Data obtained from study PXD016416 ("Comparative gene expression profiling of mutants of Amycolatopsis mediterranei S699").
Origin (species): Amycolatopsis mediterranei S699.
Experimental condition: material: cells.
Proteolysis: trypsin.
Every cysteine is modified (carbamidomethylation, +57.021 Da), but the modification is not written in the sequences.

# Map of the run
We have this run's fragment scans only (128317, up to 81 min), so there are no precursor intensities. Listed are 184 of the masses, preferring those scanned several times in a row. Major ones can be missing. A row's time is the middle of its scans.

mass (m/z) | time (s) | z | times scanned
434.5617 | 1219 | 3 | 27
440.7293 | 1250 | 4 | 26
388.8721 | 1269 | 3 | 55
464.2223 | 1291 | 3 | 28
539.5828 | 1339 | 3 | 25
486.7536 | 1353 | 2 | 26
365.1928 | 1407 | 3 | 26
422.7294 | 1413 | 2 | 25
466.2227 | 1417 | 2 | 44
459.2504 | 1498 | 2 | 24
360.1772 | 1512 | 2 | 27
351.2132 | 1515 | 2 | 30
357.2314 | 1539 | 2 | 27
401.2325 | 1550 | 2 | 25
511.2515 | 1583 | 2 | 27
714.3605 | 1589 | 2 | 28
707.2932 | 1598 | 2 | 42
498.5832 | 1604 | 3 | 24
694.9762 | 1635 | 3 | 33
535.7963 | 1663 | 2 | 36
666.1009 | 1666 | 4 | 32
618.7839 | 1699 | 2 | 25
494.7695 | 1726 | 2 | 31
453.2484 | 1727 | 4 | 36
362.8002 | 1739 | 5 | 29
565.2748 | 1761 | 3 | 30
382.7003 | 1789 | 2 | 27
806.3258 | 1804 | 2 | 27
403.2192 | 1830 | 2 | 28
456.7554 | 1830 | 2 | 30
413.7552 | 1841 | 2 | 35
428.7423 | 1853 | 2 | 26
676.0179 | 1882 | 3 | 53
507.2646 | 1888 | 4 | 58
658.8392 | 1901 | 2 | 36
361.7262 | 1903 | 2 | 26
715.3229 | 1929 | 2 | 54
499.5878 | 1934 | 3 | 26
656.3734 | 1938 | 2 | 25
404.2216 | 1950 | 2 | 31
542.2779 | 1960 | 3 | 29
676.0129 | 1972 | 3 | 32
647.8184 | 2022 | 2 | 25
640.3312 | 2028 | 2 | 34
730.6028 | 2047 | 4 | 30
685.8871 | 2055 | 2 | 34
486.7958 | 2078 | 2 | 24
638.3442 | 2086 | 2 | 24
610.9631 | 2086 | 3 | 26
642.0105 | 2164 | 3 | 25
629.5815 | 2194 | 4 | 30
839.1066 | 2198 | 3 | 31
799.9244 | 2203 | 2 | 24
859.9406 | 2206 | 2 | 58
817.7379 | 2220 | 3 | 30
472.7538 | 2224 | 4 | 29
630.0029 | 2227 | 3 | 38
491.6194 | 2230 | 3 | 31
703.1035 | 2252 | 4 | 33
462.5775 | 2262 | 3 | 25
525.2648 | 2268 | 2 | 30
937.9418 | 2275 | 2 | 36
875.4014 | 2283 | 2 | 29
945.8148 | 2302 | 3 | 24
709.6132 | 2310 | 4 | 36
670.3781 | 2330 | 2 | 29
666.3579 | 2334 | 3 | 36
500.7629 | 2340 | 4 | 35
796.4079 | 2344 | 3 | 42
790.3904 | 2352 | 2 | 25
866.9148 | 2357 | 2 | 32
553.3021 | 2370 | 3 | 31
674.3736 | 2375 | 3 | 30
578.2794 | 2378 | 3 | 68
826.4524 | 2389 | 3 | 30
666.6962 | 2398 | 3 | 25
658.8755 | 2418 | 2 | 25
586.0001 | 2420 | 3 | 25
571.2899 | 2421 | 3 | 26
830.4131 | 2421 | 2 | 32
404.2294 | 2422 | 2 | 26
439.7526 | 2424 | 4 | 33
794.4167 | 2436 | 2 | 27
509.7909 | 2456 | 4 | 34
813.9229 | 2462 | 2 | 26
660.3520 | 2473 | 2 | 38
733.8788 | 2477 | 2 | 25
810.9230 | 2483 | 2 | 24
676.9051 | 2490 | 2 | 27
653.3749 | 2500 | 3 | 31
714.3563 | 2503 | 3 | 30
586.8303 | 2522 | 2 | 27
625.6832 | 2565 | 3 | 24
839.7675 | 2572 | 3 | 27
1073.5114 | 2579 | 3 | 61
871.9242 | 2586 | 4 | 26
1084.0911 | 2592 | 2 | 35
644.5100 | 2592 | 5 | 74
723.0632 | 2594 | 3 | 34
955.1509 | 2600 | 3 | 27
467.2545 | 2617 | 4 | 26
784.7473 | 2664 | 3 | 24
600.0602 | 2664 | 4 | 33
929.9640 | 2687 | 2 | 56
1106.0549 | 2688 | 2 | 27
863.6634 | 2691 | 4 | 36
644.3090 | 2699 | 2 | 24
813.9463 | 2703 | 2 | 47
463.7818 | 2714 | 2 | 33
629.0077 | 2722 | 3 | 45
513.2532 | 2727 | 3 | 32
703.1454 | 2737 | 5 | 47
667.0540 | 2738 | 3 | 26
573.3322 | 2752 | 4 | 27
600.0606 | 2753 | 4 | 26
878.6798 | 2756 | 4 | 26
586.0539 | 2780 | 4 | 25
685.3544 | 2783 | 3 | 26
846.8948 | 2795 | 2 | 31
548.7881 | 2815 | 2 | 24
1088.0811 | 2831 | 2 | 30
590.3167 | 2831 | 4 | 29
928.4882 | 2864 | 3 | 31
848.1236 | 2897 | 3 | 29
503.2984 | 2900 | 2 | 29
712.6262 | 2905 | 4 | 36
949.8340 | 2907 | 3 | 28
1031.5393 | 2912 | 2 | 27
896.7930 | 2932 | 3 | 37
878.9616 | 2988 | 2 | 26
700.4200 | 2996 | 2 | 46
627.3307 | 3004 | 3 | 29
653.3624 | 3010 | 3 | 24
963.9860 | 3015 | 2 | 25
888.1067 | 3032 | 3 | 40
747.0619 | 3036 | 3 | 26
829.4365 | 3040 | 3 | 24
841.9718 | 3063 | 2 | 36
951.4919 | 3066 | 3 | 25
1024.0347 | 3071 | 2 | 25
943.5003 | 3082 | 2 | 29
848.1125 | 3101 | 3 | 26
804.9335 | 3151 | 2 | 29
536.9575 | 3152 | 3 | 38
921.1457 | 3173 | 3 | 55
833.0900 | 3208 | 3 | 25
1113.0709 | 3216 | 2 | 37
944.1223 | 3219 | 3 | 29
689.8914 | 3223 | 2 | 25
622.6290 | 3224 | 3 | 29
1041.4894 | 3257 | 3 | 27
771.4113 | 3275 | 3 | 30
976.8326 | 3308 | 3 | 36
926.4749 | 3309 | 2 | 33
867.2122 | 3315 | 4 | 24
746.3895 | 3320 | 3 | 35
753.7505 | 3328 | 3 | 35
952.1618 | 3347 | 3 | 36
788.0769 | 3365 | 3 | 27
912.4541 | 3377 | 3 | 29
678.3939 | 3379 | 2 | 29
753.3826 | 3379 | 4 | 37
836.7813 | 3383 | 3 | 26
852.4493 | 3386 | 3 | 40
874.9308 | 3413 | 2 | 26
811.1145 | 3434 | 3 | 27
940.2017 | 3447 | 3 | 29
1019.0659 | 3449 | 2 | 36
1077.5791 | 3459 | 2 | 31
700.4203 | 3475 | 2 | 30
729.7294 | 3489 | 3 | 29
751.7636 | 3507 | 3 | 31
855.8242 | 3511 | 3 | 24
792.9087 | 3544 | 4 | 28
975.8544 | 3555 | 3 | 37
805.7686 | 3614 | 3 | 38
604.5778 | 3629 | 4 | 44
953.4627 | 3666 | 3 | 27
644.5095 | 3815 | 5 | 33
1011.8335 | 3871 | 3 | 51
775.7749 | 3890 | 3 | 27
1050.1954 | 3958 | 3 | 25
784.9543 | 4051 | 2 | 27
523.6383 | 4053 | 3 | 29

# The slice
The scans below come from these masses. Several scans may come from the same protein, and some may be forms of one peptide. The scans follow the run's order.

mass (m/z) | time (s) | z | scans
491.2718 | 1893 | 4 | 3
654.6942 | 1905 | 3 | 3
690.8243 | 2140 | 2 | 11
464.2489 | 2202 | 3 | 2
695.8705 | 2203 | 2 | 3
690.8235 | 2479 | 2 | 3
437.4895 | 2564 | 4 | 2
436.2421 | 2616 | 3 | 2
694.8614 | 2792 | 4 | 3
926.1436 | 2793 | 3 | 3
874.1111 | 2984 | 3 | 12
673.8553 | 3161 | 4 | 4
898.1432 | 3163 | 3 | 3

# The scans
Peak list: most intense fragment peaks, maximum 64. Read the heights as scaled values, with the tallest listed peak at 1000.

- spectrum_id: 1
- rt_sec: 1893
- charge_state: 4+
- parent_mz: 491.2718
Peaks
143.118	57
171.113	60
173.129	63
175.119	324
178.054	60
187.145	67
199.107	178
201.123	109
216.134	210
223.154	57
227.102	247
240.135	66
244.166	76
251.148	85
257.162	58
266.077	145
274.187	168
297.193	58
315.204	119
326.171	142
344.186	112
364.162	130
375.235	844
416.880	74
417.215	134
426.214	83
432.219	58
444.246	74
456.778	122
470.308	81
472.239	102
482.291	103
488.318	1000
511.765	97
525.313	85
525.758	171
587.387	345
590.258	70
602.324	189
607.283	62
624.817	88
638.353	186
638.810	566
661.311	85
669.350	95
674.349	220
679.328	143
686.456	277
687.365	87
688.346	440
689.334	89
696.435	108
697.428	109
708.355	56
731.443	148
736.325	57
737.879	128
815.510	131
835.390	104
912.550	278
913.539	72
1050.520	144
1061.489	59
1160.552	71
Rank 1: SKVEKDPEHPEVVLTVR (almost certain)
Annotation:
m/z 173.129: internal-TV-CO
m/z 175.119: y1
m/z 199.107: b2-NH3
m/z 201.123: internal-TV
m/z 216.134: b2
m/z 227.102: internal-PE
m/z 257.162: y2-NH3
m/z 274.187: y2
m/z 297.193: b3-H2O
m/z 315.204: b3
m/z 326.171: internal-PEV
m/z 344.186: b6^2
m/z 364.162: internal-PEH
m/z 375.235: y3
m/z 426.214: b11^3
m/z 444.246: b4
m/z 456.778: y8^2
m/z 470.308: y4-H2O
m/z 472.239: internal-VEKD
m/z 488.318: y4
m/z 525.313: y9^2
m/z 525.758: b9^2
m/z 587.387: y5
m/z 590.258: internal-PEHPE
m/z 638.353: y11^2
m/z 638.810: b11^2
m/z 669.350: b6-H2O
m/z 686.456: y6
m/z 687.365: b6
m/z 688.346: b12^2
m/z 737.879: b13^2
m/z 912.550: y8
m/z 1050.520: b9

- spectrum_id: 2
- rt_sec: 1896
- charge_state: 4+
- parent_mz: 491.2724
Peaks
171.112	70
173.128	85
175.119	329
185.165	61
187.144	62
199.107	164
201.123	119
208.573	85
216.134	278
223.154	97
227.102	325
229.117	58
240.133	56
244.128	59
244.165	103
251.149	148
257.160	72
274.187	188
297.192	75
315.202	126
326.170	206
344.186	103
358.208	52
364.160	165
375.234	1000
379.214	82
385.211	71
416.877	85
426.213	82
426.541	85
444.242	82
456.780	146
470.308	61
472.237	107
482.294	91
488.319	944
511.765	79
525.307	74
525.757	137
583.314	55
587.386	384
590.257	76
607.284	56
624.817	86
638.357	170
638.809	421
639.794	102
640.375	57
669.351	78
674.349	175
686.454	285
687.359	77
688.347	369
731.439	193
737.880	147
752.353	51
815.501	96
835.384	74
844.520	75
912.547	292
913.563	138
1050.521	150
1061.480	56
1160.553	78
The same precursor as scan 1 and at about the same time. The peaks in common include that scan's y3, y4, y5, y6, y8, y8^2, y9^2 and y11^2.
Rank 1: SKVEKDPEHPEVVLTVR (almost certain)
Annotation:
m/z 173.128: internal-TV-CO
m/z 175.119: y1
m/z 199.107: b2-NH3
m/z 201.123: internal-TV
m/z 216.134: b2
m/z 227.102: internal-PE
m/z 229.117: internal-VE
m/z 244.128: internal-KD
m/z 257.160: y2-NH3
m/z 274.187: y2
m/z 297.192: b3-H2O
m/z 315.202: b3
m/z 326.170: internal-PEV
m/z 344.186: b6^2
m/z 358.208: y3-NH3
m/z 364.160: internal-PEH
m/z 375.234: y3
m/z 426.213: b11^3
m/z 444.242: b4
m/z 456.780: y8^2
m/z 470.308: y4-H2O
m/z 472.237: internal-VEKD
m/z 488.319: y4
m/z 525.307: y9^2
m/z 525.757: b9^2
m/z 587.386: y5
m/z 590.257: internal-PEHPE
m/z 638.357: y11^2
m/z 638.809: b11^2
m/z 669.351: b6-H2O
m/z 686.454: y6
m/z 687.359: b6
m/z 688.347: b12^2
m/z 737.880: b13^2
m/z 815.501: y7
m/z 912.547: y8
m/z 1050.521: b9

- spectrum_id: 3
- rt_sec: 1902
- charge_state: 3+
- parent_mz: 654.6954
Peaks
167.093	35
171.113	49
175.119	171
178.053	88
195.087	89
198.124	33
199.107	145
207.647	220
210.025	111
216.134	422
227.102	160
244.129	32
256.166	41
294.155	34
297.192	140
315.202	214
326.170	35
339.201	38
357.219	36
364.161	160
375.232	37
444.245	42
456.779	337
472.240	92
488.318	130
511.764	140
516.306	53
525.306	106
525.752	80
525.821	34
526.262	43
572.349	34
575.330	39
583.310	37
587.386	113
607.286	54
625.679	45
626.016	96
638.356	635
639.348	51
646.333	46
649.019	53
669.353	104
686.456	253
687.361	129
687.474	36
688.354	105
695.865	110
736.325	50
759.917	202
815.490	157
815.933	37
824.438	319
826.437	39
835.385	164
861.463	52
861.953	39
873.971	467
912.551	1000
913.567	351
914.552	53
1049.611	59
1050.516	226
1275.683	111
Same neutral mass as scan 2, in a different charge state and at about the same time. Shared peaks include that scan's y4, y5, y6, y7, y8, y8^2, y9^2 and y11^2.
Rank 1: SKVEKDPEHPEVVLTVR (almost certain)
Annotation:
m/z 175.119: y1
m/z 198.124: b2-H2O
m/z 199.107: b2-NH3
m/z 216.134: b2
m/z 227.102: internal-PE
m/z 244.129: internal-KD
m/z 297.192: b3-H2O
m/z 315.202: b3
m/z 326.170: internal-PEV
m/z 357.219: y3-H2O
m/z 364.161: internal-PEH
m/z 375.232: y3
m/z 444.245: b4
m/z 456.779: y8^2
m/z 472.240: internal-VEKD
m/z 488.318: y4
m/z 516.306: y9-H2O^2
m/z 525.306: y9^2
m/z 587.386: y5
m/z 625.679: y16^3
m/z 626.016: y16^3 M+1
m/z 638.356: y11^2
m/z 649.019: prec-NH3^3
m/z 669.353: b6-H2O
m/z 686.456: y6
m/z 687.361: b6
m/z 688.354: b12^2
m/z 695.865: y12^2
m/z 759.917: y13^2
m/z 815.490: y7
m/z 815.933: y14-NH3^2
m/z 824.438: y14^2
m/z 873.971: y15^2
m/z 912.551: y8
m/z 1049.611: y9
m/z 1050.516: b9

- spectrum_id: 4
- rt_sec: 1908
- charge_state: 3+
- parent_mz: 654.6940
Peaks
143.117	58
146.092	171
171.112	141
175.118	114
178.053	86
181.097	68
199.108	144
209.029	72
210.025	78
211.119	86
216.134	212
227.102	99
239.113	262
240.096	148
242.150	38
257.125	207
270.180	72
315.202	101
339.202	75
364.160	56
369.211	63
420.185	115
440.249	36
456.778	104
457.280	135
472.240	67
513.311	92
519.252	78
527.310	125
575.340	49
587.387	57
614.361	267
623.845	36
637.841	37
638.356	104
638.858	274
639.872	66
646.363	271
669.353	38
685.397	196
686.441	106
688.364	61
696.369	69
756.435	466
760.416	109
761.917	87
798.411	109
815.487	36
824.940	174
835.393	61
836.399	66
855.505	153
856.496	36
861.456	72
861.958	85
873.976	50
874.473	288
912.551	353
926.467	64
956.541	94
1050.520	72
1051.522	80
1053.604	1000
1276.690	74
Same neutral mass as scan 2, in a different charge state and at about the same time. Recurring here: scan 2's b2, b3, b9, y1, y5, y8, y8^2 and y11^2.
Rank 1: SKVEKDPEHPEVVLTVR (highly likely)
Annotation:
m/z 175.118: y1
m/z 199.108: b2-NH3
m/z 216.134: b2
m/z 315.202: b3
m/z 456.778: y8^2
m/z 587.387: y5
m/z 638.356: y11^2
m/z 669.353: b6-H2O
m/z 873.976: y15^2
m/z 912.551: y8
m/z 1050.520: b9
m/z 1051.522: b9 M+1
Apparently also in the isolation window: QQPTVAAPIASAR [z=2] - b2 257.125, y6 614.361, y7 685.397, b7 696.369, y8 756.435, y9 855.505, y11 1053.604

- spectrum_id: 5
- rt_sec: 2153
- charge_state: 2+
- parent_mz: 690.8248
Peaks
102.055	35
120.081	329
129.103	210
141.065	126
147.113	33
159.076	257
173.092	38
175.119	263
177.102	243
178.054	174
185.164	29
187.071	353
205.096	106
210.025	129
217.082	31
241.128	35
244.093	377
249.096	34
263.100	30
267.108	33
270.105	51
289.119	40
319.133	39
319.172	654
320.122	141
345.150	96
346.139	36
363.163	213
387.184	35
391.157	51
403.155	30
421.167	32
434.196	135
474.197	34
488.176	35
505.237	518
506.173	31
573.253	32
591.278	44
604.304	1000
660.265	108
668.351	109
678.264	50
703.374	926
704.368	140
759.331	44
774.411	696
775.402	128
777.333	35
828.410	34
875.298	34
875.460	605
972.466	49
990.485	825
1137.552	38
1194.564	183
Rank 1: GEGFDTAVVADGSR (almost certain)
Annotation:
m/z 102.055: immonium E
m/z 120.081: immonium F
m/z 159.076: a2
m/z 173.092: internal-TA
m/z 175.119: y1
m/z 177.102: internal-GF-CO
m/z 187.071: b2
m/z 205.096: internal-GF
m/z 217.082: internal-DT
m/z 244.093: b3
m/z 263.100: internal-FD
m/z 319.172: y3
m/z 320.122: internal-GFD
m/z 363.163: a4
m/z 387.184: internal-DTAV
m/z 391.157: b4
m/z 434.196: y4
m/z 488.176: b5-H2O
m/z 505.237: y5
m/z 604.304: y6
m/z 660.265: b7-H2O
m/z 703.374: y7
m/z 759.331: b8-H2O
m/z 774.411: y8
m/z 777.333: b8
m/z 875.460: y9
m/z 972.466: y10-H2O
m/z 990.485: y10
m/z 1137.552: y11
m/z 1194.564: y12

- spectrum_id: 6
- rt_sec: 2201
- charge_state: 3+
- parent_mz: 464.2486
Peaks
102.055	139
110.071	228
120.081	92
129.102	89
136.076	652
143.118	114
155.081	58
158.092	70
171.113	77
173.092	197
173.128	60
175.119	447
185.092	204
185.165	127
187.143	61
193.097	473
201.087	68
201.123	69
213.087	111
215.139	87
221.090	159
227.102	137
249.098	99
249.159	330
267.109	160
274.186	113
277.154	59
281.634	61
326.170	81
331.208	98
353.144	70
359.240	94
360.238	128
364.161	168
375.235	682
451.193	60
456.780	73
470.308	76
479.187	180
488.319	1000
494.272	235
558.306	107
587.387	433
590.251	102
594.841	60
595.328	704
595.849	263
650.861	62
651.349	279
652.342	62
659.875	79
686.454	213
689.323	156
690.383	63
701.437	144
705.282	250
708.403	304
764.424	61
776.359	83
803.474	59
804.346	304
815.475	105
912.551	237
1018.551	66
Against scan 1, the neutral mass is about 571.33 Da lighter. Shared peaks include that scan's y1, y2, y3, y4, y5, y6, y8 and y8^2. Shifted by that mass, divided by the ion's charge: scan 1's b9 to 479.187 (b4 here), b11^2 to 353.144 (b6^2 here).
Rank 1: DPEHPEVVLTVR (almost certain)
Annotation:
m/z 102.055: immonium E
m/z 110.071: immonium H
m/z 158.092: y1-NH3
m/z 173.128: internal-TV-CO
m/z 175.119: y1
m/z 185.092: a2
m/z 187.143: internal-LT-CO
m/z 201.123: internal-TV
m/z 213.087: b2
m/z 215.139: internal-LT
m/z 227.102: internal-PE
m/z 249.098: internal-EH-H2O
m/z 267.109: internal-EH
m/z 274.186: y2
m/z 326.170: internal-PEV
m/z 353.144: b6^2
m/z 364.161: internal-PEH
m/z 375.235: y3
m/z 451.193: a4
m/z 456.780: y8^2
m/z 470.308: y4-H2O
m/z 479.187: b4
m/z 488.319: y4
m/z 587.387: y5
m/z 686.454: y6
m/z 689.323: internal-PEHPEV
m/z 705.282: b6
m/z 776.359: a7
m/z 804.346: b7
m/z 912.551: y8

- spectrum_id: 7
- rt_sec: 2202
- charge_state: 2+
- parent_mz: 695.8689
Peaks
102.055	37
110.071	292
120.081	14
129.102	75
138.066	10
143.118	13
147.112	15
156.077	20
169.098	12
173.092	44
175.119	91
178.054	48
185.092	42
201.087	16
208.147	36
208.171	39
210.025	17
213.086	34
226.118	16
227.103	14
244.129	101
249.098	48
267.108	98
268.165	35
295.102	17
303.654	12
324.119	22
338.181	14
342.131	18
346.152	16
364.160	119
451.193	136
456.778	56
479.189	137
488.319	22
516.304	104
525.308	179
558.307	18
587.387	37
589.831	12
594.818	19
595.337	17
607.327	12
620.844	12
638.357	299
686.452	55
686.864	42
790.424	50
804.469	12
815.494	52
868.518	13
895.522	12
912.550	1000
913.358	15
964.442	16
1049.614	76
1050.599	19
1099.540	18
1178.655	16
The same neutral mass as scan 6, at another charge and at about the same time. The peaks in common include that scan's b2, b4, y1, y4, y5, y6, y8 and y8^2.
Rank 1: DPEHPEVVLTVR (almost certain)
Annotation:
m/z 102.055: immonium E
m/z 110.071: immonium H
m/z 175.119: y1
m/z 185.092: a2
m/z 213.086: b2
m/z 227.103: internal-PE
m/z 249.098: internal-EH-H2O
m/z 267.108: internal-EH
m/z 324.119: b3-H2O
m/z 342.131: b3
m/z 346.152: internal-PEH-H2O
m/z 364.160: internal-PEH
m/z 451.193: a4
m/z 456.778: y8^2
m/z 479.189: b4
m/z 488.319: y4
m/z 516.304: y9-H2O^2
m/z 525.308: y9^2
m/z 587.387: y5
m/z 589.831: y10^2
m/z 638.357: y11^2
m/z 686.452: y6
m/z 686.864: prec-H2O^2
m/z 815.494: y7
m/z 895.522: y8-NH3
m/z 912.550: y8
m/z 1049.614: y9
m/z 1099.540: b10-H2O
m/z 1178.655: y10

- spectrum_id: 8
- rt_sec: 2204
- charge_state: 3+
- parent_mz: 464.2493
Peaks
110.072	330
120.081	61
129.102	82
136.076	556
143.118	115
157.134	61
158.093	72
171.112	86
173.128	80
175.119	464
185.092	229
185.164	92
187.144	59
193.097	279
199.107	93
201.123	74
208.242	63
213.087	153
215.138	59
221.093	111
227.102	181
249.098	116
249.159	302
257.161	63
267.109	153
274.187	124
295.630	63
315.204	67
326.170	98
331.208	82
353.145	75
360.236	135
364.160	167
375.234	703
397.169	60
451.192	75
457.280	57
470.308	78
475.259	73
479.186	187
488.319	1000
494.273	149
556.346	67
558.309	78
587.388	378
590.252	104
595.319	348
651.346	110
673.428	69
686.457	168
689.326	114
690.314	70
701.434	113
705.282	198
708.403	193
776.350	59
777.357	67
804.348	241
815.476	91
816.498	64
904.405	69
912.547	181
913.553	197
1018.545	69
The same precursor as scan 6 and at about the same time. Shared peaks include that scan's b7, y1, y2, y3, y4, y5, y6 and y8.
Rank 1: DPEHPEVVLTVR (almost certain)
Annotation:
m/z 110.072: immonium H
m/z 158.093: y1-NH3
m/z 173.128: internal-TV-CO
m/z 175.119: y1
m/z 185.092: a2
m/z 187.144: internal-LT-CO
m/z 199.107: internal-PE-CO
m/z 201.123: internal-TV
m/z 213.087: b2
m/z 215.138: internal-LT
m/z 227.102: internal-PE
m/z 249.098: internal-EH-H2O
m/z 257.161: y2-NH3
m/z 267.109: internal-EH
m/z 274.187: y2
m/z 326.170: internal-PEV
m/z 353.145: b6^2
m/z 364.160: internal-PEH
m/z 375.234: y3
m/z 451.192: a4
m/z 470.308: y4-H2O
m/z 479.186: b4
m/z 488.319: y4
m/z 587.388: y5
m/z 590.252: internal-PEHPE
m/z 686.457: y6
m/z 689.326: internal-PEHPEV
m/z 705.282: b6
m/z 804.348: b7
m/z 912.547: y8
m/z 913.553: y8 M+1
Apparently also in the isolation window: IYPDTTILDGKR [z=3] - y3 360.236, y4 475.259, y6 701.434, y9 1018.545

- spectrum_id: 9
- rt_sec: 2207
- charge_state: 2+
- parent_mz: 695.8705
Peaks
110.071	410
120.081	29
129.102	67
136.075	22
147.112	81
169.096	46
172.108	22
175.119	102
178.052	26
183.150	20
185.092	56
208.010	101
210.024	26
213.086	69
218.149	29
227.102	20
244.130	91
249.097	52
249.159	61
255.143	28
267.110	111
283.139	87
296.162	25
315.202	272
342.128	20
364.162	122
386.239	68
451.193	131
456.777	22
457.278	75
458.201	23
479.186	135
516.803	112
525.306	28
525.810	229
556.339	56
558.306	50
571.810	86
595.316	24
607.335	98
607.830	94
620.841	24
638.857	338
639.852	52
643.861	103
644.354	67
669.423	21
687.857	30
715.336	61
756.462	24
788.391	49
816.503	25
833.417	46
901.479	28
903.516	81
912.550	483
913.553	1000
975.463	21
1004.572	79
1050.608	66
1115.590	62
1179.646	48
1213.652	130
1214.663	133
The same neutral mass as scan 8, at another charge and at about the same time. Recurring here: scan 8's b2, b4, y1 and y8.
Rank 1: DPEHPEVVLTVR (highly likely)
Annotation:
m/z 110.071: immonium H
m/z 175.119: y1
m/z 185.092: a2
m/z 213.086: b2
m/z 342.128: b3
m/z 364.162: internal-PEH
m/z 451.193: a4
m/z 456.777: y8^2
m/z 479.186: b4
m/z 525.306: y9^2
m/z 669.423: y6-NH3
m/z 912.550: y8

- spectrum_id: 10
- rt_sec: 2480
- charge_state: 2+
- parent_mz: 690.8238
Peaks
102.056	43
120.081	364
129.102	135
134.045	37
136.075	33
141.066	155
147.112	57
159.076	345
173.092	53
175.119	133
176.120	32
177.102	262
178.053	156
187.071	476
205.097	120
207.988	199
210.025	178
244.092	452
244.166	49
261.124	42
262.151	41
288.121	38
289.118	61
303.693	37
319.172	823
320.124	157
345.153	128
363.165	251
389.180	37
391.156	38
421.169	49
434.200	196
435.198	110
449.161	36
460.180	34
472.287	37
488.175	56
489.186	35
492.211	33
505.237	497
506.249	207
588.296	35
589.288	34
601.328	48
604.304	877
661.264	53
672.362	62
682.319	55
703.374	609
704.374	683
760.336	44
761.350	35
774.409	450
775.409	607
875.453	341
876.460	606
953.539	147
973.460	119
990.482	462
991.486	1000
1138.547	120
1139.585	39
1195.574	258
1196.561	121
The same precursor as scan 5, but 5 min later. Shared peaks include scan 5's y3, y4, y5, y6, y7, y8, y9 and y10.
Rank 1: GEGFDTAVVADGSR (almost certain)
Annotation:
m/z 102.056: immonium E
m/z 120.081: immonium F
m/z 159.076: a2
m/z 173.092: internal-TA
m/z 175.119: y1
m/z 176.120: y1 M+1
m/z 177.102: internal-GF-CO
m/z 187.071: b2
m/z 205.097: internal-GF
m/z 244.092: b3
m/z 262.151: y2
m/z 288.121: internal-DTA
m/z 319.172: y3
m/z 320.124: internal-GFD
m/z 363.165: a4
m/z 391.156: b4
m/z 421.169: internal-GFDT
m/z 434.200: y4
m/z 488.175: b5-H2O
m/z 505.237: y5
m/z 604.304: y6
m/z 703.374: y7
m/z 774.409: y8
m/z 875.453: y9
m/z 973.460: y10-NH3
m/z 990.482: y10

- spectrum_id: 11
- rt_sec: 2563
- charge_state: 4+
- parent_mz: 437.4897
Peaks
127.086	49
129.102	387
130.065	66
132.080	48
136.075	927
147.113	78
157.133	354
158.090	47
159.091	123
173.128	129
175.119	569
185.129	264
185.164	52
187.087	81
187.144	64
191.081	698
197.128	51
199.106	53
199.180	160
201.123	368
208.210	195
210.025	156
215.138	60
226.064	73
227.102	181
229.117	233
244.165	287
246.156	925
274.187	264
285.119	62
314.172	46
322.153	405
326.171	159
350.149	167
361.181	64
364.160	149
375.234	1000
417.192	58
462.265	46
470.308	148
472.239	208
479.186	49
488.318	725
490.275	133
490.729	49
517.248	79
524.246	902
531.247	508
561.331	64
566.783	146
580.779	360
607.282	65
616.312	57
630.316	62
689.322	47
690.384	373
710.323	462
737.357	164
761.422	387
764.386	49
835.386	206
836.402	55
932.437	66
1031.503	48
Relative to scan 1, the neutral mass is about 215.13 Da lighter. The peaks in common include that scan's y1, y2, y3 and y4. Shifted by that mass, divided by the ion's charge: that scan's b4 to 229.117 (b2 here), b6 to 472.239 (b4 here), b9 to 835.386 (b7 here), b11^2 to 531.247 (b9^2 here), b12^2 to 580.779 (b10^2 here).
Rank 1: VEKDPEHPEVVLTVR (almost certain)
Annotation:
m/z 158.090: y1-NH3
m/z 175.119: y1
m/z 201.123: a2
m/z 229.117: b2
m/z 274.187: y2
m/z 326.171: internal-PEV
m/z 364.160: internal-PEH
m/z 375.234: y3
m/z 470.308: y4-H2O
m/z 472.239: b4
m/z 479.186: internal-DPEH
m/z 488.318: y4
m/z 531.247: b9^2
m/z 580.779: b10^2
m/z 630.316: b11^2
m/z 689.322: internal-PEHPEV
m/z 835.386: b7
m/z 932.437: b8

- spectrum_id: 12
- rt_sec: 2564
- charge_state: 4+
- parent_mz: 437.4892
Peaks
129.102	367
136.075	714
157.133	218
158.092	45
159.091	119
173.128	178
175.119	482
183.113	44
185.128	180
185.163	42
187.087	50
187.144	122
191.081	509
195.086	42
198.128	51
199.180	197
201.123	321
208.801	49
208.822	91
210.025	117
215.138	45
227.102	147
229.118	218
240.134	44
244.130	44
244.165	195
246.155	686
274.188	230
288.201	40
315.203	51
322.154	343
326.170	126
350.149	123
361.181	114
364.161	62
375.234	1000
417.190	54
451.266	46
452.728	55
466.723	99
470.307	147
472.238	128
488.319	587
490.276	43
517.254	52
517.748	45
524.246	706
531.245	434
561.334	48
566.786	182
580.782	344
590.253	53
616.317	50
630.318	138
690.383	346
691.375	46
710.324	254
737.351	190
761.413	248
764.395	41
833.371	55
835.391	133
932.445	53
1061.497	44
Same precursor as scan 11 and at about the same time. The peaks in common include that scan's b8, b9^2, b10^2, b11^2, y1, y2, y3 and y4.
Rank 1: VEKDPEHPEVVLTVR (almost certain)
Annotation:
m/z 158.092: y1-NH3
m/z 175.119: y1
m/z 201.123: a2
m/z 229.118: b2
m/z 274.188: y2
m/z 326.170: internal-PEV
m/z 364.161: internal-PEH
m/z 375.234: y3
m/z 466.723: b8^2
m/z 470.307: y4-H2O
m/z 472.238: b4
m/z 488.319: y4
m/z 531.245: b9^2
m/z 580.782: b10^2
m/z 590.253: internal-PEHPE
m/z 630.318: b11^2
m/z 835.391: b7
m/z 932.445: b8
m/z 1061.497: b9

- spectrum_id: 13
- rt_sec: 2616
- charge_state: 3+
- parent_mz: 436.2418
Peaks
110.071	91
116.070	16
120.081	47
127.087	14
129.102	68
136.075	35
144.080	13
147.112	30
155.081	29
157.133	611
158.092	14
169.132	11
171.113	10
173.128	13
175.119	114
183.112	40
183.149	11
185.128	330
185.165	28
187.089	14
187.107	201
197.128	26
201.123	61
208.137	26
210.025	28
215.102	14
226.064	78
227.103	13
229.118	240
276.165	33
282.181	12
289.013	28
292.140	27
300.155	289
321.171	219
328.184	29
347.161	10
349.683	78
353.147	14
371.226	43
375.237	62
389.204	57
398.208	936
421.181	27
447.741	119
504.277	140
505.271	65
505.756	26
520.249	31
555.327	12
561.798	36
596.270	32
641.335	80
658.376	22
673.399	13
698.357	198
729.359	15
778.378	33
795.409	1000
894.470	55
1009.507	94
Rank 1: LAIDVPGHEVTR (almost certain)
Annotation:
m/z 110.071: immonium H
m/z 127.087: internal-PG-CO
m/z 155.081: internal-PG
m/z 157.133: a2
m/z 158.092: y1-NH3
m/z 169.132: internal-VP-CO
m/z 173.128: internal-VT-CO
m/z 175.119: y1
m/z 183.112: internal-VT-H2O
m/z 185.128: b2
m/z 187.107: internal-DV-CO
m/z 197.128: internal-VP
m/z 201.123: internal-VT
m/z 215.102: internal-DV
m/z 229.118: internal-ID
m/z 276.165: y2
m/z 292.140: internal-PGH
m/z 300.155: internal-AID
m/z 321.171: y5^2
m/z 328.184: internal-IDV
m/z 349.683: y6^2
m/z 375.237: y3
m/z 389.204: y7-H2O^2
m/z 398.208: y7^2
m/z 421.181: internal-PGHE
m/z 447.741: y8^2
m/z 504.277: y4
m/z 520.249: internal-PGHEV
m/z 561.798: y10^2
m/z 641.335: y5
m/z 698.357: y6
m/z 778.378: y7-NH3
m/z 795.409: y7
m/z 894.470: y8
m/z 1009.507: y9

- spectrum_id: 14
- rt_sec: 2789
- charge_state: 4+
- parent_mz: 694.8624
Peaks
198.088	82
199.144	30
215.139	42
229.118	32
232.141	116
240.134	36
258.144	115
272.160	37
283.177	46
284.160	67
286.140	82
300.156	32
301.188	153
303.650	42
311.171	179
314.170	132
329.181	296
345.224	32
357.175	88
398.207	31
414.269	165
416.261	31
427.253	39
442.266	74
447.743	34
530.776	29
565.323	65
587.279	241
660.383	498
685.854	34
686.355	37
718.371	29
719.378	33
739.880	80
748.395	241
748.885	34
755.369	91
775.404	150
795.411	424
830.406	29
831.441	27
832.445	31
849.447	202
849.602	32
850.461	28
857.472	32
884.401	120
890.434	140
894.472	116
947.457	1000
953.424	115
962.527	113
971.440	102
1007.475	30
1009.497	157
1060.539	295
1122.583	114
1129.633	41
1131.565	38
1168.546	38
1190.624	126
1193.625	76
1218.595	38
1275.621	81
Relative to scan 13, the neutral mass is about 1469.72 Da heavier. The peaks in common include scan 13's y7, y7^2, y8, y8^2 and y9.
Rank 1: RTEAEPAESLTIGDLAIDVPGHEVTR (highly likely)
Annotation:
m/z 272.160: internal-TIG
m/z 286.140: internal-IGD
m/z 300.156: internal-DLA
m/z 357.175: internal-GDLA
m/z 398.207: y7^2
m/z 447.743: y8^2
m/z 587.279: b5
m/z 739.880: y14^2
m/z 755.369: b7
m/z 795.411: y7
m/z 884.401: b8
m/z 894.472: y8
m/z 953.424: b9-H2O
m/z 971.440: b9
m/z 1009.497: y9
m/z 1122.583: y10
m/z 1168.546: b11-NH3
m/z 1193.625: y11
Apparently also in the isolation window: IGSAIGDDPFALGR [z=2] - y2 232.141, b3 258.144, b4 329.181, y3 345.224, y4 416.261, b5 442.266, y6 660.383, y7 775.404, y8 890.434, y9 947.457, y10 1060.539, y13 1275.621

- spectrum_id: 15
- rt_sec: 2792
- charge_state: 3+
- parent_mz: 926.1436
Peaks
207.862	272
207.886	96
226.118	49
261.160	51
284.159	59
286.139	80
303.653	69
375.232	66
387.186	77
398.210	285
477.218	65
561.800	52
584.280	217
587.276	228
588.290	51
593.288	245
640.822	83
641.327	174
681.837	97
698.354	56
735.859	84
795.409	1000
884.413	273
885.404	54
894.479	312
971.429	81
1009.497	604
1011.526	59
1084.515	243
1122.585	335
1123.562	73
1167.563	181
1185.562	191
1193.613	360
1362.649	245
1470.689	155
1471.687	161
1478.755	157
Same neutral mass as scan 14, in a different charge state and at about the same time. Recurring here: scan 14's b8, b9, y7, y7^2, y8, y9, y10 and y11.
Rank 1: RTEAEPAESLTIGDLAIDVPGHEVTR (almost certain)
Annotation:
m/z 286.139: internal-IGD
m/z 375.232: y3
m/z 387.186: internal-TIGD
m/z 398.210: y7^2
m/z 477.218: b9-H2O^2
m/z 561.800: y10^2
m/z 584.280: b11-H2O^2
m/z 587.276: b5
m/z 593.288: b11^2
m/z 640.822: b12-H2O^2
m/z 641.327: y5
m/z 698.354: y6
m/z 735.859: b14^2
m/z 795.409: y7
m/z 884.413: b8
m/z 894.479: y8
m/z 971.429: b9
m/z 1009.497: y9
m/z 1011.526: y19^2
m/z 1084.515: b10
m/z 1122.585: y10
m/z 1167.563: b11-H2O
m/z 1185.562: b11
m/z 1193.613: y11
m/z 1470.689: b14
m/z 1471.687: b14 M+1
m/z 1478.755: y14

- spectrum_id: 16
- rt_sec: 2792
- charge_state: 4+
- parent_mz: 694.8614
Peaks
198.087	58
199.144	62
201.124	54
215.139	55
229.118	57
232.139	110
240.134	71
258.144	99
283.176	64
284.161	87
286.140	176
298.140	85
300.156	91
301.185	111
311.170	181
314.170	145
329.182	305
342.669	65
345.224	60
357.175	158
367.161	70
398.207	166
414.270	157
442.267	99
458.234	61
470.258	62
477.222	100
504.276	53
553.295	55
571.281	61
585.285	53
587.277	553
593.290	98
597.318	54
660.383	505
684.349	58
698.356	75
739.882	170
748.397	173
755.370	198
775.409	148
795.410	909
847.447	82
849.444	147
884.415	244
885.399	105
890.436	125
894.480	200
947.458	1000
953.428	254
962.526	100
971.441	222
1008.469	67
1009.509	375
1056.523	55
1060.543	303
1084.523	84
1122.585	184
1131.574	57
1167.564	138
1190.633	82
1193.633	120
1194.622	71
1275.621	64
The same precursor as scan 14 and at about the same time. Recurring here: scan 14's b9, y7, y7^2, y8, y9, y10, y11 and y14^2.
Rank 1: RTEAEPAESLTIGDLAIDVPGHEVTR (almost certain)
Annotation:
m/z 201.124: internal-SL
m/z 215.139: internal-LT
m/z 229.118: internal-DL
m/z 286.140: internal-IGD
m/z 298.140: internal-AEP
m/z 300.156: internal-DLA
m/z 342.669: b6^2
m/z 357.175: internal-GDLA
m/z 398.207: y7^2
m/z 458.234: b4
m/z 477.222: b9-H2O^2
m/z 504.276: y4
m/z 587.277: b5
m/z 593.290: b11^2
m/z 597.318: y11^2
m/z 698.356: y6
m/z 739.882: y14^2
m/z 755.370: b7
m/z 795.410: y7
m/z 884.415: b8
m/z 894.480: y8
m/z 953.428: b9-H2O
m/z 971.441: b9
m/z 1009.509: y9
m/z 1056.523: a10
m/z 1084.523: b10
m/z 1122.585: y10
m/z 1167.564: b11-H2O
m/z 1193.633: y11
Apparently also in the isolation window: IGSAIGDDPFALGR [z=2] - y2 232.139, b3 258.144, b4 329.182, y3 345.224, b5 442.267, y6 660.383, y7 775.409, y8 890.436, y9 947.458, y10 1060.543, y11 1131.574

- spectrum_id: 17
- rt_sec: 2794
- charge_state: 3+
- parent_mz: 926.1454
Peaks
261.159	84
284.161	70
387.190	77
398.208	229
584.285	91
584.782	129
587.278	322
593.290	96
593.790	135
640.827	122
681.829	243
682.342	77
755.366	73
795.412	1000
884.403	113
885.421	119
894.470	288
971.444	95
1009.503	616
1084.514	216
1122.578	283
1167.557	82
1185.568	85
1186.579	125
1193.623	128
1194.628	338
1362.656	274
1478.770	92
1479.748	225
The same neutral mass as scan 16, at another charge and at about the same time. Shared peaks include that scan's b10, b11^2, y7, y7^2, y8, y9, y10 and y11.
Rank 1: RTEAEPAESLTIGDLAIDVPGHEVTR (highly likely)
Annotation:
m/z 398.208: y7^2
m/z 584.285: b11-H2O^2
m/z 584.782: b11-NH3^2
m/z 587.278: b5
m/z 593.290: b11^2
m/z 593.790: b11^2 M+1
m/z 640.827: b12-H2O^2
m/z 755.366: b7
m/z 795.412: y7
m/z 884.403: b8
m/z 894.470: y8
m/z 971.444: b9
m/z 1009.503: y9
m/z 1084.514: b10
m/z 1122.578: y10
m/z 1167.557: b11-H2O
m/z 1185.568: b11
m/z 1186.579: b11 M+1
m/z 1193.623: y11
m/z 1478.770: y14

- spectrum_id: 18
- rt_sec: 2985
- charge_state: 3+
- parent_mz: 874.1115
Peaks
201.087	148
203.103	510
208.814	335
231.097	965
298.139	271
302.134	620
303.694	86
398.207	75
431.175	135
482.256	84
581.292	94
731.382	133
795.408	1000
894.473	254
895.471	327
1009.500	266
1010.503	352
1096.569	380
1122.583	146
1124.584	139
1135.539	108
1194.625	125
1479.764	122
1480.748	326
Against scan 15, the neutral mass is about 156.10 Da lighter. The peaks in common include scan 15's y7, y7^2, y8, y9 and y10. Shifted by that mass: that scan's b5 to 431.175 (b4 here).
Rank 1: TEAEPAESLTIGDLAIDVPGHEVTR (highly likely)
Annotation:
m/z 201.087: internal-EA
m/z 203.103: a2
m/z 231.097: b2
m/z 298.139: internal-AEP
m/z 302.134: b3
m/z 398.207: y7^2
m/z 431.175: b4
m/z 795.408: y7
m/z 894.473: y8
m/z 1009.500: y9
m/z 1122.583: y10

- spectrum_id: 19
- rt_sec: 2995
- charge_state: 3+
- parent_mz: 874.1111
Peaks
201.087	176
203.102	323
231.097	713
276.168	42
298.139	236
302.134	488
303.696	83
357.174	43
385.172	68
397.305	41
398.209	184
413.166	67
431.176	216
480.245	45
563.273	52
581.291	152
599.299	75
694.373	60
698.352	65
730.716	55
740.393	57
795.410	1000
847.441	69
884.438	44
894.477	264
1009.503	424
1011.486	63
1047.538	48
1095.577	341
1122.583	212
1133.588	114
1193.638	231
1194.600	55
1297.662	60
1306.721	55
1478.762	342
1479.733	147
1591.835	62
The same precursor as scan 18 and at about the same time. The peaks in common include scan 18's b2, b3, b4, y7, y7^2, y8, y9 and y10.
Rank 1: TEAEPAESLTIGDLAIDVPGHEVTR (almost certain)
Annotation:
m/z 201.087: internal-EA
m/z 203.102: a2
m/z 231.097: b2
m/z 276.168: y2
m/z 298.139: internal-AEP
m/z 302.134: b3
m/z 357.174: internal-GDLA
m/z 385.172: internal-PAES
m/z 398.209: y7^2
m/z 413.166: b4-H2O
m/z 431.176: b4
m/z 599.299: internal-PAESLT
m/z 698.352: y6
m/z 795.410: y7
m/z 894.477: y8
m/z 1009.503: y9
m/z 1095.577: y21^2
m/z 1122.583: y10
m/z 1193.638: y11
m/z 1306.721: y12
m/z 1478.762: y14
m/z 1591.835: y15

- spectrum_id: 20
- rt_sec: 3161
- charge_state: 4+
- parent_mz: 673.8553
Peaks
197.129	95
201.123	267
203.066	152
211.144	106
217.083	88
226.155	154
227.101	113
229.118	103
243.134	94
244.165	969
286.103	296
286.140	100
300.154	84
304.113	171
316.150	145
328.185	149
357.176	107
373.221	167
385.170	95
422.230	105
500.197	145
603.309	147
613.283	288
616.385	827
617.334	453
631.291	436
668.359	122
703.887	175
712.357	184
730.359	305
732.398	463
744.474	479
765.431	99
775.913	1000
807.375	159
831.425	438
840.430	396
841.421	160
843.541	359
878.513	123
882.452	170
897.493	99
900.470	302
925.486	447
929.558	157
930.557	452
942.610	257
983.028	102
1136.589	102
Rank 1: SDTVDIVLGLESGADDYVVKPFKPK (almost certain)
Annotation:
m/z 201.123: internal-TV
m/z 203.066: b2
m/z 217.083: internal-DT
m/z 226.155: y2-H2O
m/z 229.118: internal-DI
m/z 243.134: internal-LE
m/z 244.165: y2
m/z 286.103: b3-H2O
m/z 300.154: internal-GLE
m/z 304.113: b3
m/z 316.150: internal-DTV
m/z 328.185: internal-VDI
m/z 373.221: internal-KPF
m/z 385.170: b4-H2O
m/z 500.197: b5-H2O
m/z 613.283: b6-H2O
m/z 616.385: y5
m/z 617.334: y17^3
m/z 631.291: b6
m/z 703.887: y12^2
m/z 712.357: b7-H2O
m/z 730.359: b7
m/z 732.398: y13^2
m/z 744.474: y6
m/z 775.913: y14^2
m/z 831.425: y15-H2O^2
m/z 840.430: y15^2
m/z 843.541: y7
m/z 882.452: b9-H2O
m/z 900.470: b9
m/z 925.486: y17^2
m/z 942.610: y8

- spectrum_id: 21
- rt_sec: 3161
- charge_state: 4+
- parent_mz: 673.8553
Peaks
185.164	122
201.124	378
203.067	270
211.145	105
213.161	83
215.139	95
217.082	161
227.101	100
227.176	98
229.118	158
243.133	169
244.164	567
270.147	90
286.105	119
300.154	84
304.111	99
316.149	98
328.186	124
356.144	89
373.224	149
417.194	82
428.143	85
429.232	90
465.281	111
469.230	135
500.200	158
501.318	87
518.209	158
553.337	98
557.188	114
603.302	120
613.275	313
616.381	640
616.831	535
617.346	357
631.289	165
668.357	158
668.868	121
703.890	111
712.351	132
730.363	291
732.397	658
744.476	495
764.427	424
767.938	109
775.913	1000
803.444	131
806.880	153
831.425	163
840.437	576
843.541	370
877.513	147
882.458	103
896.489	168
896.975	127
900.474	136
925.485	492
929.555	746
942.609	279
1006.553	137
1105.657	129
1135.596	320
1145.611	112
The same precursor as scan 20 and at about the same time. Recurring here: scan 20's y6, y7, y8, y12^2, y13^2, y14^2, y15^2 and y17^2.
Rank 1: SDTVDIVLGLESGADDYVVKPFKPK (almost certain)
Annotation:
m/z 185.164: internal-IV-CO
m/z 201.124: internal-TV
m/z 203.067: b2
m/z 213.161: internal-IV
m/z 215.139: internal-LE-CO
m/z 217.082: internal-DT
m/z 229.118: internal-DI
m/z 243.133: internal-LE
m/z 244.164: y2
m/z 286.105: b3-H2O
m/z 300.154: internal-GLE
m/z 304.111: b3
m/z 316.149: internal-DTV
m/z 328.186: internal-VDI
m/z 373.224: internal-KPF
m/z 429.232: internal-TVDI
m/z 500.200: b5-H2O
m/z 501.318: y4-H2O
m/z 518.209: b5
m/z 553.337: y9^2
m/z 613.275: b6-H2O
m/z 616.381: y5
m/z 631.289: b6
m/z 668.357: y11^2
m/z 703.890: y12^2
m/z 712.351: b7-H2O
m/z 730.363: b7
m/z 732.397: y13^2
m/z 744.476: y6
m/z 775.913: y14^2
m/z 831.425: y15-H2O^2
m/z 840.437: y15^2
m/z 843.541: y7
m/z 882.458: b9-H2O
m/z 896.975: y16^2
m/z 900.474: b9
m/z 925.485: y17^2
m/z 942.609: y8
m/z 1105.657: y9
m/z 1145.611: y21^2

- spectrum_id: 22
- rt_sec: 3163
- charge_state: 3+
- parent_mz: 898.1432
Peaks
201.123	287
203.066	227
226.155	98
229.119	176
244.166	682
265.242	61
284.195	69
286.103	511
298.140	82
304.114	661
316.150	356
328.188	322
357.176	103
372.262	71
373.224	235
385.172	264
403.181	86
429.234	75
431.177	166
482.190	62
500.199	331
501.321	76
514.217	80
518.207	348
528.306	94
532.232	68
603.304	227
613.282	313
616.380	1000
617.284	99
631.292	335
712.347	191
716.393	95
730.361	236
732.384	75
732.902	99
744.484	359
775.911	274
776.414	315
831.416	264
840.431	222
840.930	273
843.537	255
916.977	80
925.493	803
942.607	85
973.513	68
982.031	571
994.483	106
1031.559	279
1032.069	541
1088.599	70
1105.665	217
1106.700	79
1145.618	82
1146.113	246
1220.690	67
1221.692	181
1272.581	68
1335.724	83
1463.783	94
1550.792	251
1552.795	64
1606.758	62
Same neutral mass as scan 20, at another charge and at about the same time. Recurring here: scan 20's y5, y6, y7, y8, y13^2, y14^2, y15^2 and y17^2.
Rank 1: SDTVDIVLGLESGADDYVVKPFKPK (almost certain)
Annotation:
m/z 201.123: internal-TV
m/z 203.066: b2
m/z 226.155: y2-H2O
m/z 229.119: internal-DI
m/z 244.166: y2
m/z 284.195: internal-LGL
m/z 286.103: b3-H2O
m/z 298.140: internal-DTV-H2O
m/z 304.114: b3
m/z 316.150: internal-DTV
m/z 328.188: internal-VDI
m/z 372.262: y3
m/z 373.224: internal-KPF
m/z 385.172: b4-H2O
m/z 403.181: b4
m/z 429.234: internal-TVDI
m/z 431.177: internal-DTVD
m/z 500.199: b5-H2O
m/z 518.207: b5
m/z 613.282: b6-H2O
m/z 616.380: y5
m/z 631.292: b6
m/z 712.347: b7-H2O
m/z 730.361: b7
m/z 732.384: y13^2
m/z 744.484: y6
m/z 775.911: y14^2
m/z 776.414: y14^2 M+1
m/z 831.416: y15-H2O^2
m/z 840.431: y15^2
m/z 840.930: y15^2 M+1
m/z 843.537: y7
m/z 916.977: y17-NH3^2
m/z 925.493: y17^2
m/z 942.607: y8
m/z 973.513: y18-NH3^2
m/z 982.031: y18^2
m/z 1031.559: y19^2
m/z 1032.069: y19^2 M+1
m/z 1105.665: y9
m/z 1145.618: y21^2
m/z 1220.690: y10
m/z 1335.724: y11
m/z 1463.783: y13
m/z 1550.792: y14

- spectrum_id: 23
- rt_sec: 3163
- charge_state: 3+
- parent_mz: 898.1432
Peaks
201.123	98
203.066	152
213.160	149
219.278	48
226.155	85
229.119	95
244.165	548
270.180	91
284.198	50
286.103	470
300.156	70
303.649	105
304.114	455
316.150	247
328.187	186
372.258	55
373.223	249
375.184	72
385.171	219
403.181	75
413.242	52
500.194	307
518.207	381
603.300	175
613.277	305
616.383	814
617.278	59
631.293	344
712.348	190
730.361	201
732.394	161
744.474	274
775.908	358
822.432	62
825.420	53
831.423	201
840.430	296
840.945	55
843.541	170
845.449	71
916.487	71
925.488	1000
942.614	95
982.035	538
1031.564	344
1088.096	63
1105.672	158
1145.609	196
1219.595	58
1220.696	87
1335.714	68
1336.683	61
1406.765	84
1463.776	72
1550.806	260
Same precursor as scan 22 and at about the same time. Shared peaks include that scan's y13^2, y14, y14^2, y15^2, y17^2, y18^2, y19^2 and y21^2.
Rank 1: SDTVDIVLGLESGADDYVVKPFKPK (almost certain)
Annotation:
m/z 201.123: internal-TV
m/z 203.066: b2
m/z 213.160: internal-IV
m/z 226.155: y2-H2O
m/z 229.119: internal-DI
m/z 244.165: y2
m/z 270.180: internal-VLG
m/z 284.198: internal-LGL
m/z 286.103: b3-H2O
m/z 300.156: internal-GLE
m/z 304.114: b3
m/z 316.150: internal-DTV
m/z 328.187: internal-VDI
m/z 372.258: y3
m/z 373.223: internal-KPF
m/z 375.184: a4
m/z 385.171: b4-H2O
m/z 403.181: b4
m/z 500.194: b5-H2O
m/z 518.207: b5
m/z 603.300: a6
m/z 613.277: b6-H2O
m/z 616.383: y5
m/z 631.293: b6
m/z 712.348: b7-H2O
m/z 730.361: b7
m/z 732.394: y13^2
m/z 744.474: y6
m/z 775.908: y14^2
m/z 825.420: b8-H2O
m/z 831.423: y15-H2O^2
m/z 840.430: y15^2
m/z 843.541: y7
m/z 916.487: y17-H2O^2
m/z 925.488: y17^2
m/z 942.614: y8
m/z 982.035: y18^2
m/z 1031.564: y19^2
m/z 1088.096: y20^2
m/z 1105.672: y9
m/z 1145.609: y21^2
m/z 1220.696: y10
m/z 1335.714: y11
m/z 1406.765: y12
m/z 1463.776: y13
m/z 1550.806: y14

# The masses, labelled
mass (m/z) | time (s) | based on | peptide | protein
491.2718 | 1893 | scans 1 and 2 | SKVEKDPEHPEVVLTVR | DNA-binding response regulator MtrA (A0A9R0P5H1)
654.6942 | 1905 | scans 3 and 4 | SKVEKDPEHPEVVLTVR | DNA-binding response regulator MtrA (A0A9R0P5H1)
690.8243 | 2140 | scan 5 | GEGFDTAVVADGSR | DNA-binding response regulator MtrA (A0A9R0P5H1)
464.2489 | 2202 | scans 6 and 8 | DPEHPEVVLTVR | DNA-binding response regulator MtrA (A0A9R0P5H1)
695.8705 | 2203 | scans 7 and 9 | DPEHPEVVLTVR | DNA-binding response regulator MtrA (A0A9R0P5H1)
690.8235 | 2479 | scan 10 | GEGFDTAVVADGSR | DNA-binding response regulator MtrA (A0A9R0P5H1)
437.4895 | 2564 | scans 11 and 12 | VEKDPEHPEVVLTVR | DNA-binding response regulator MtrA (A0A9R0P5H1)
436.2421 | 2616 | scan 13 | LAIDVPGHEVTR | DNA-binding response regulator MtrA (A0A9R0P5H1)
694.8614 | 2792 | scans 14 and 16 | RTEAEPAESLTIGDLAIDVPGHEVTR | DNA-binding response regulator MtrA (A0A9R0P5H1)
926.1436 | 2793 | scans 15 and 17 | RTEAEPAESLTIGDLAIDVPGHEVTR | DNA-binding response regulator MtrA (A0A9R0P5H1)
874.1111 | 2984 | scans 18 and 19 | TEAEPAESLTIGDLAIDVPGHEVTR | DNA-binding response regulator MtrA (A0A9R0P5H1)
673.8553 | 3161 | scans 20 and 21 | SDTVDIVLGLESGADDYVVKPFKPK | DNA-binding response regulator MtrA (A0A9R0P5H1)
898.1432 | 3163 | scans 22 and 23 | SDTVDIVLGLESGADDYVVKPFKPK | DNA-binding response regulator MtrA (A0A9R0P5H1)

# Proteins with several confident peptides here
- Scans 1, 2, 3, 4, 5, 6, 7, 8, 9, 10, 11, 12, 13, 14, 15, 16, 17, 18, 19, 20, 21, 22 and 23: 8 peptides of DNA-binding response regulator MtrA (RAM_41070, A0A9R0P5H1). These scans cover residues 24-37, 83-107, 119-144 and 200-216 of its 225 residues.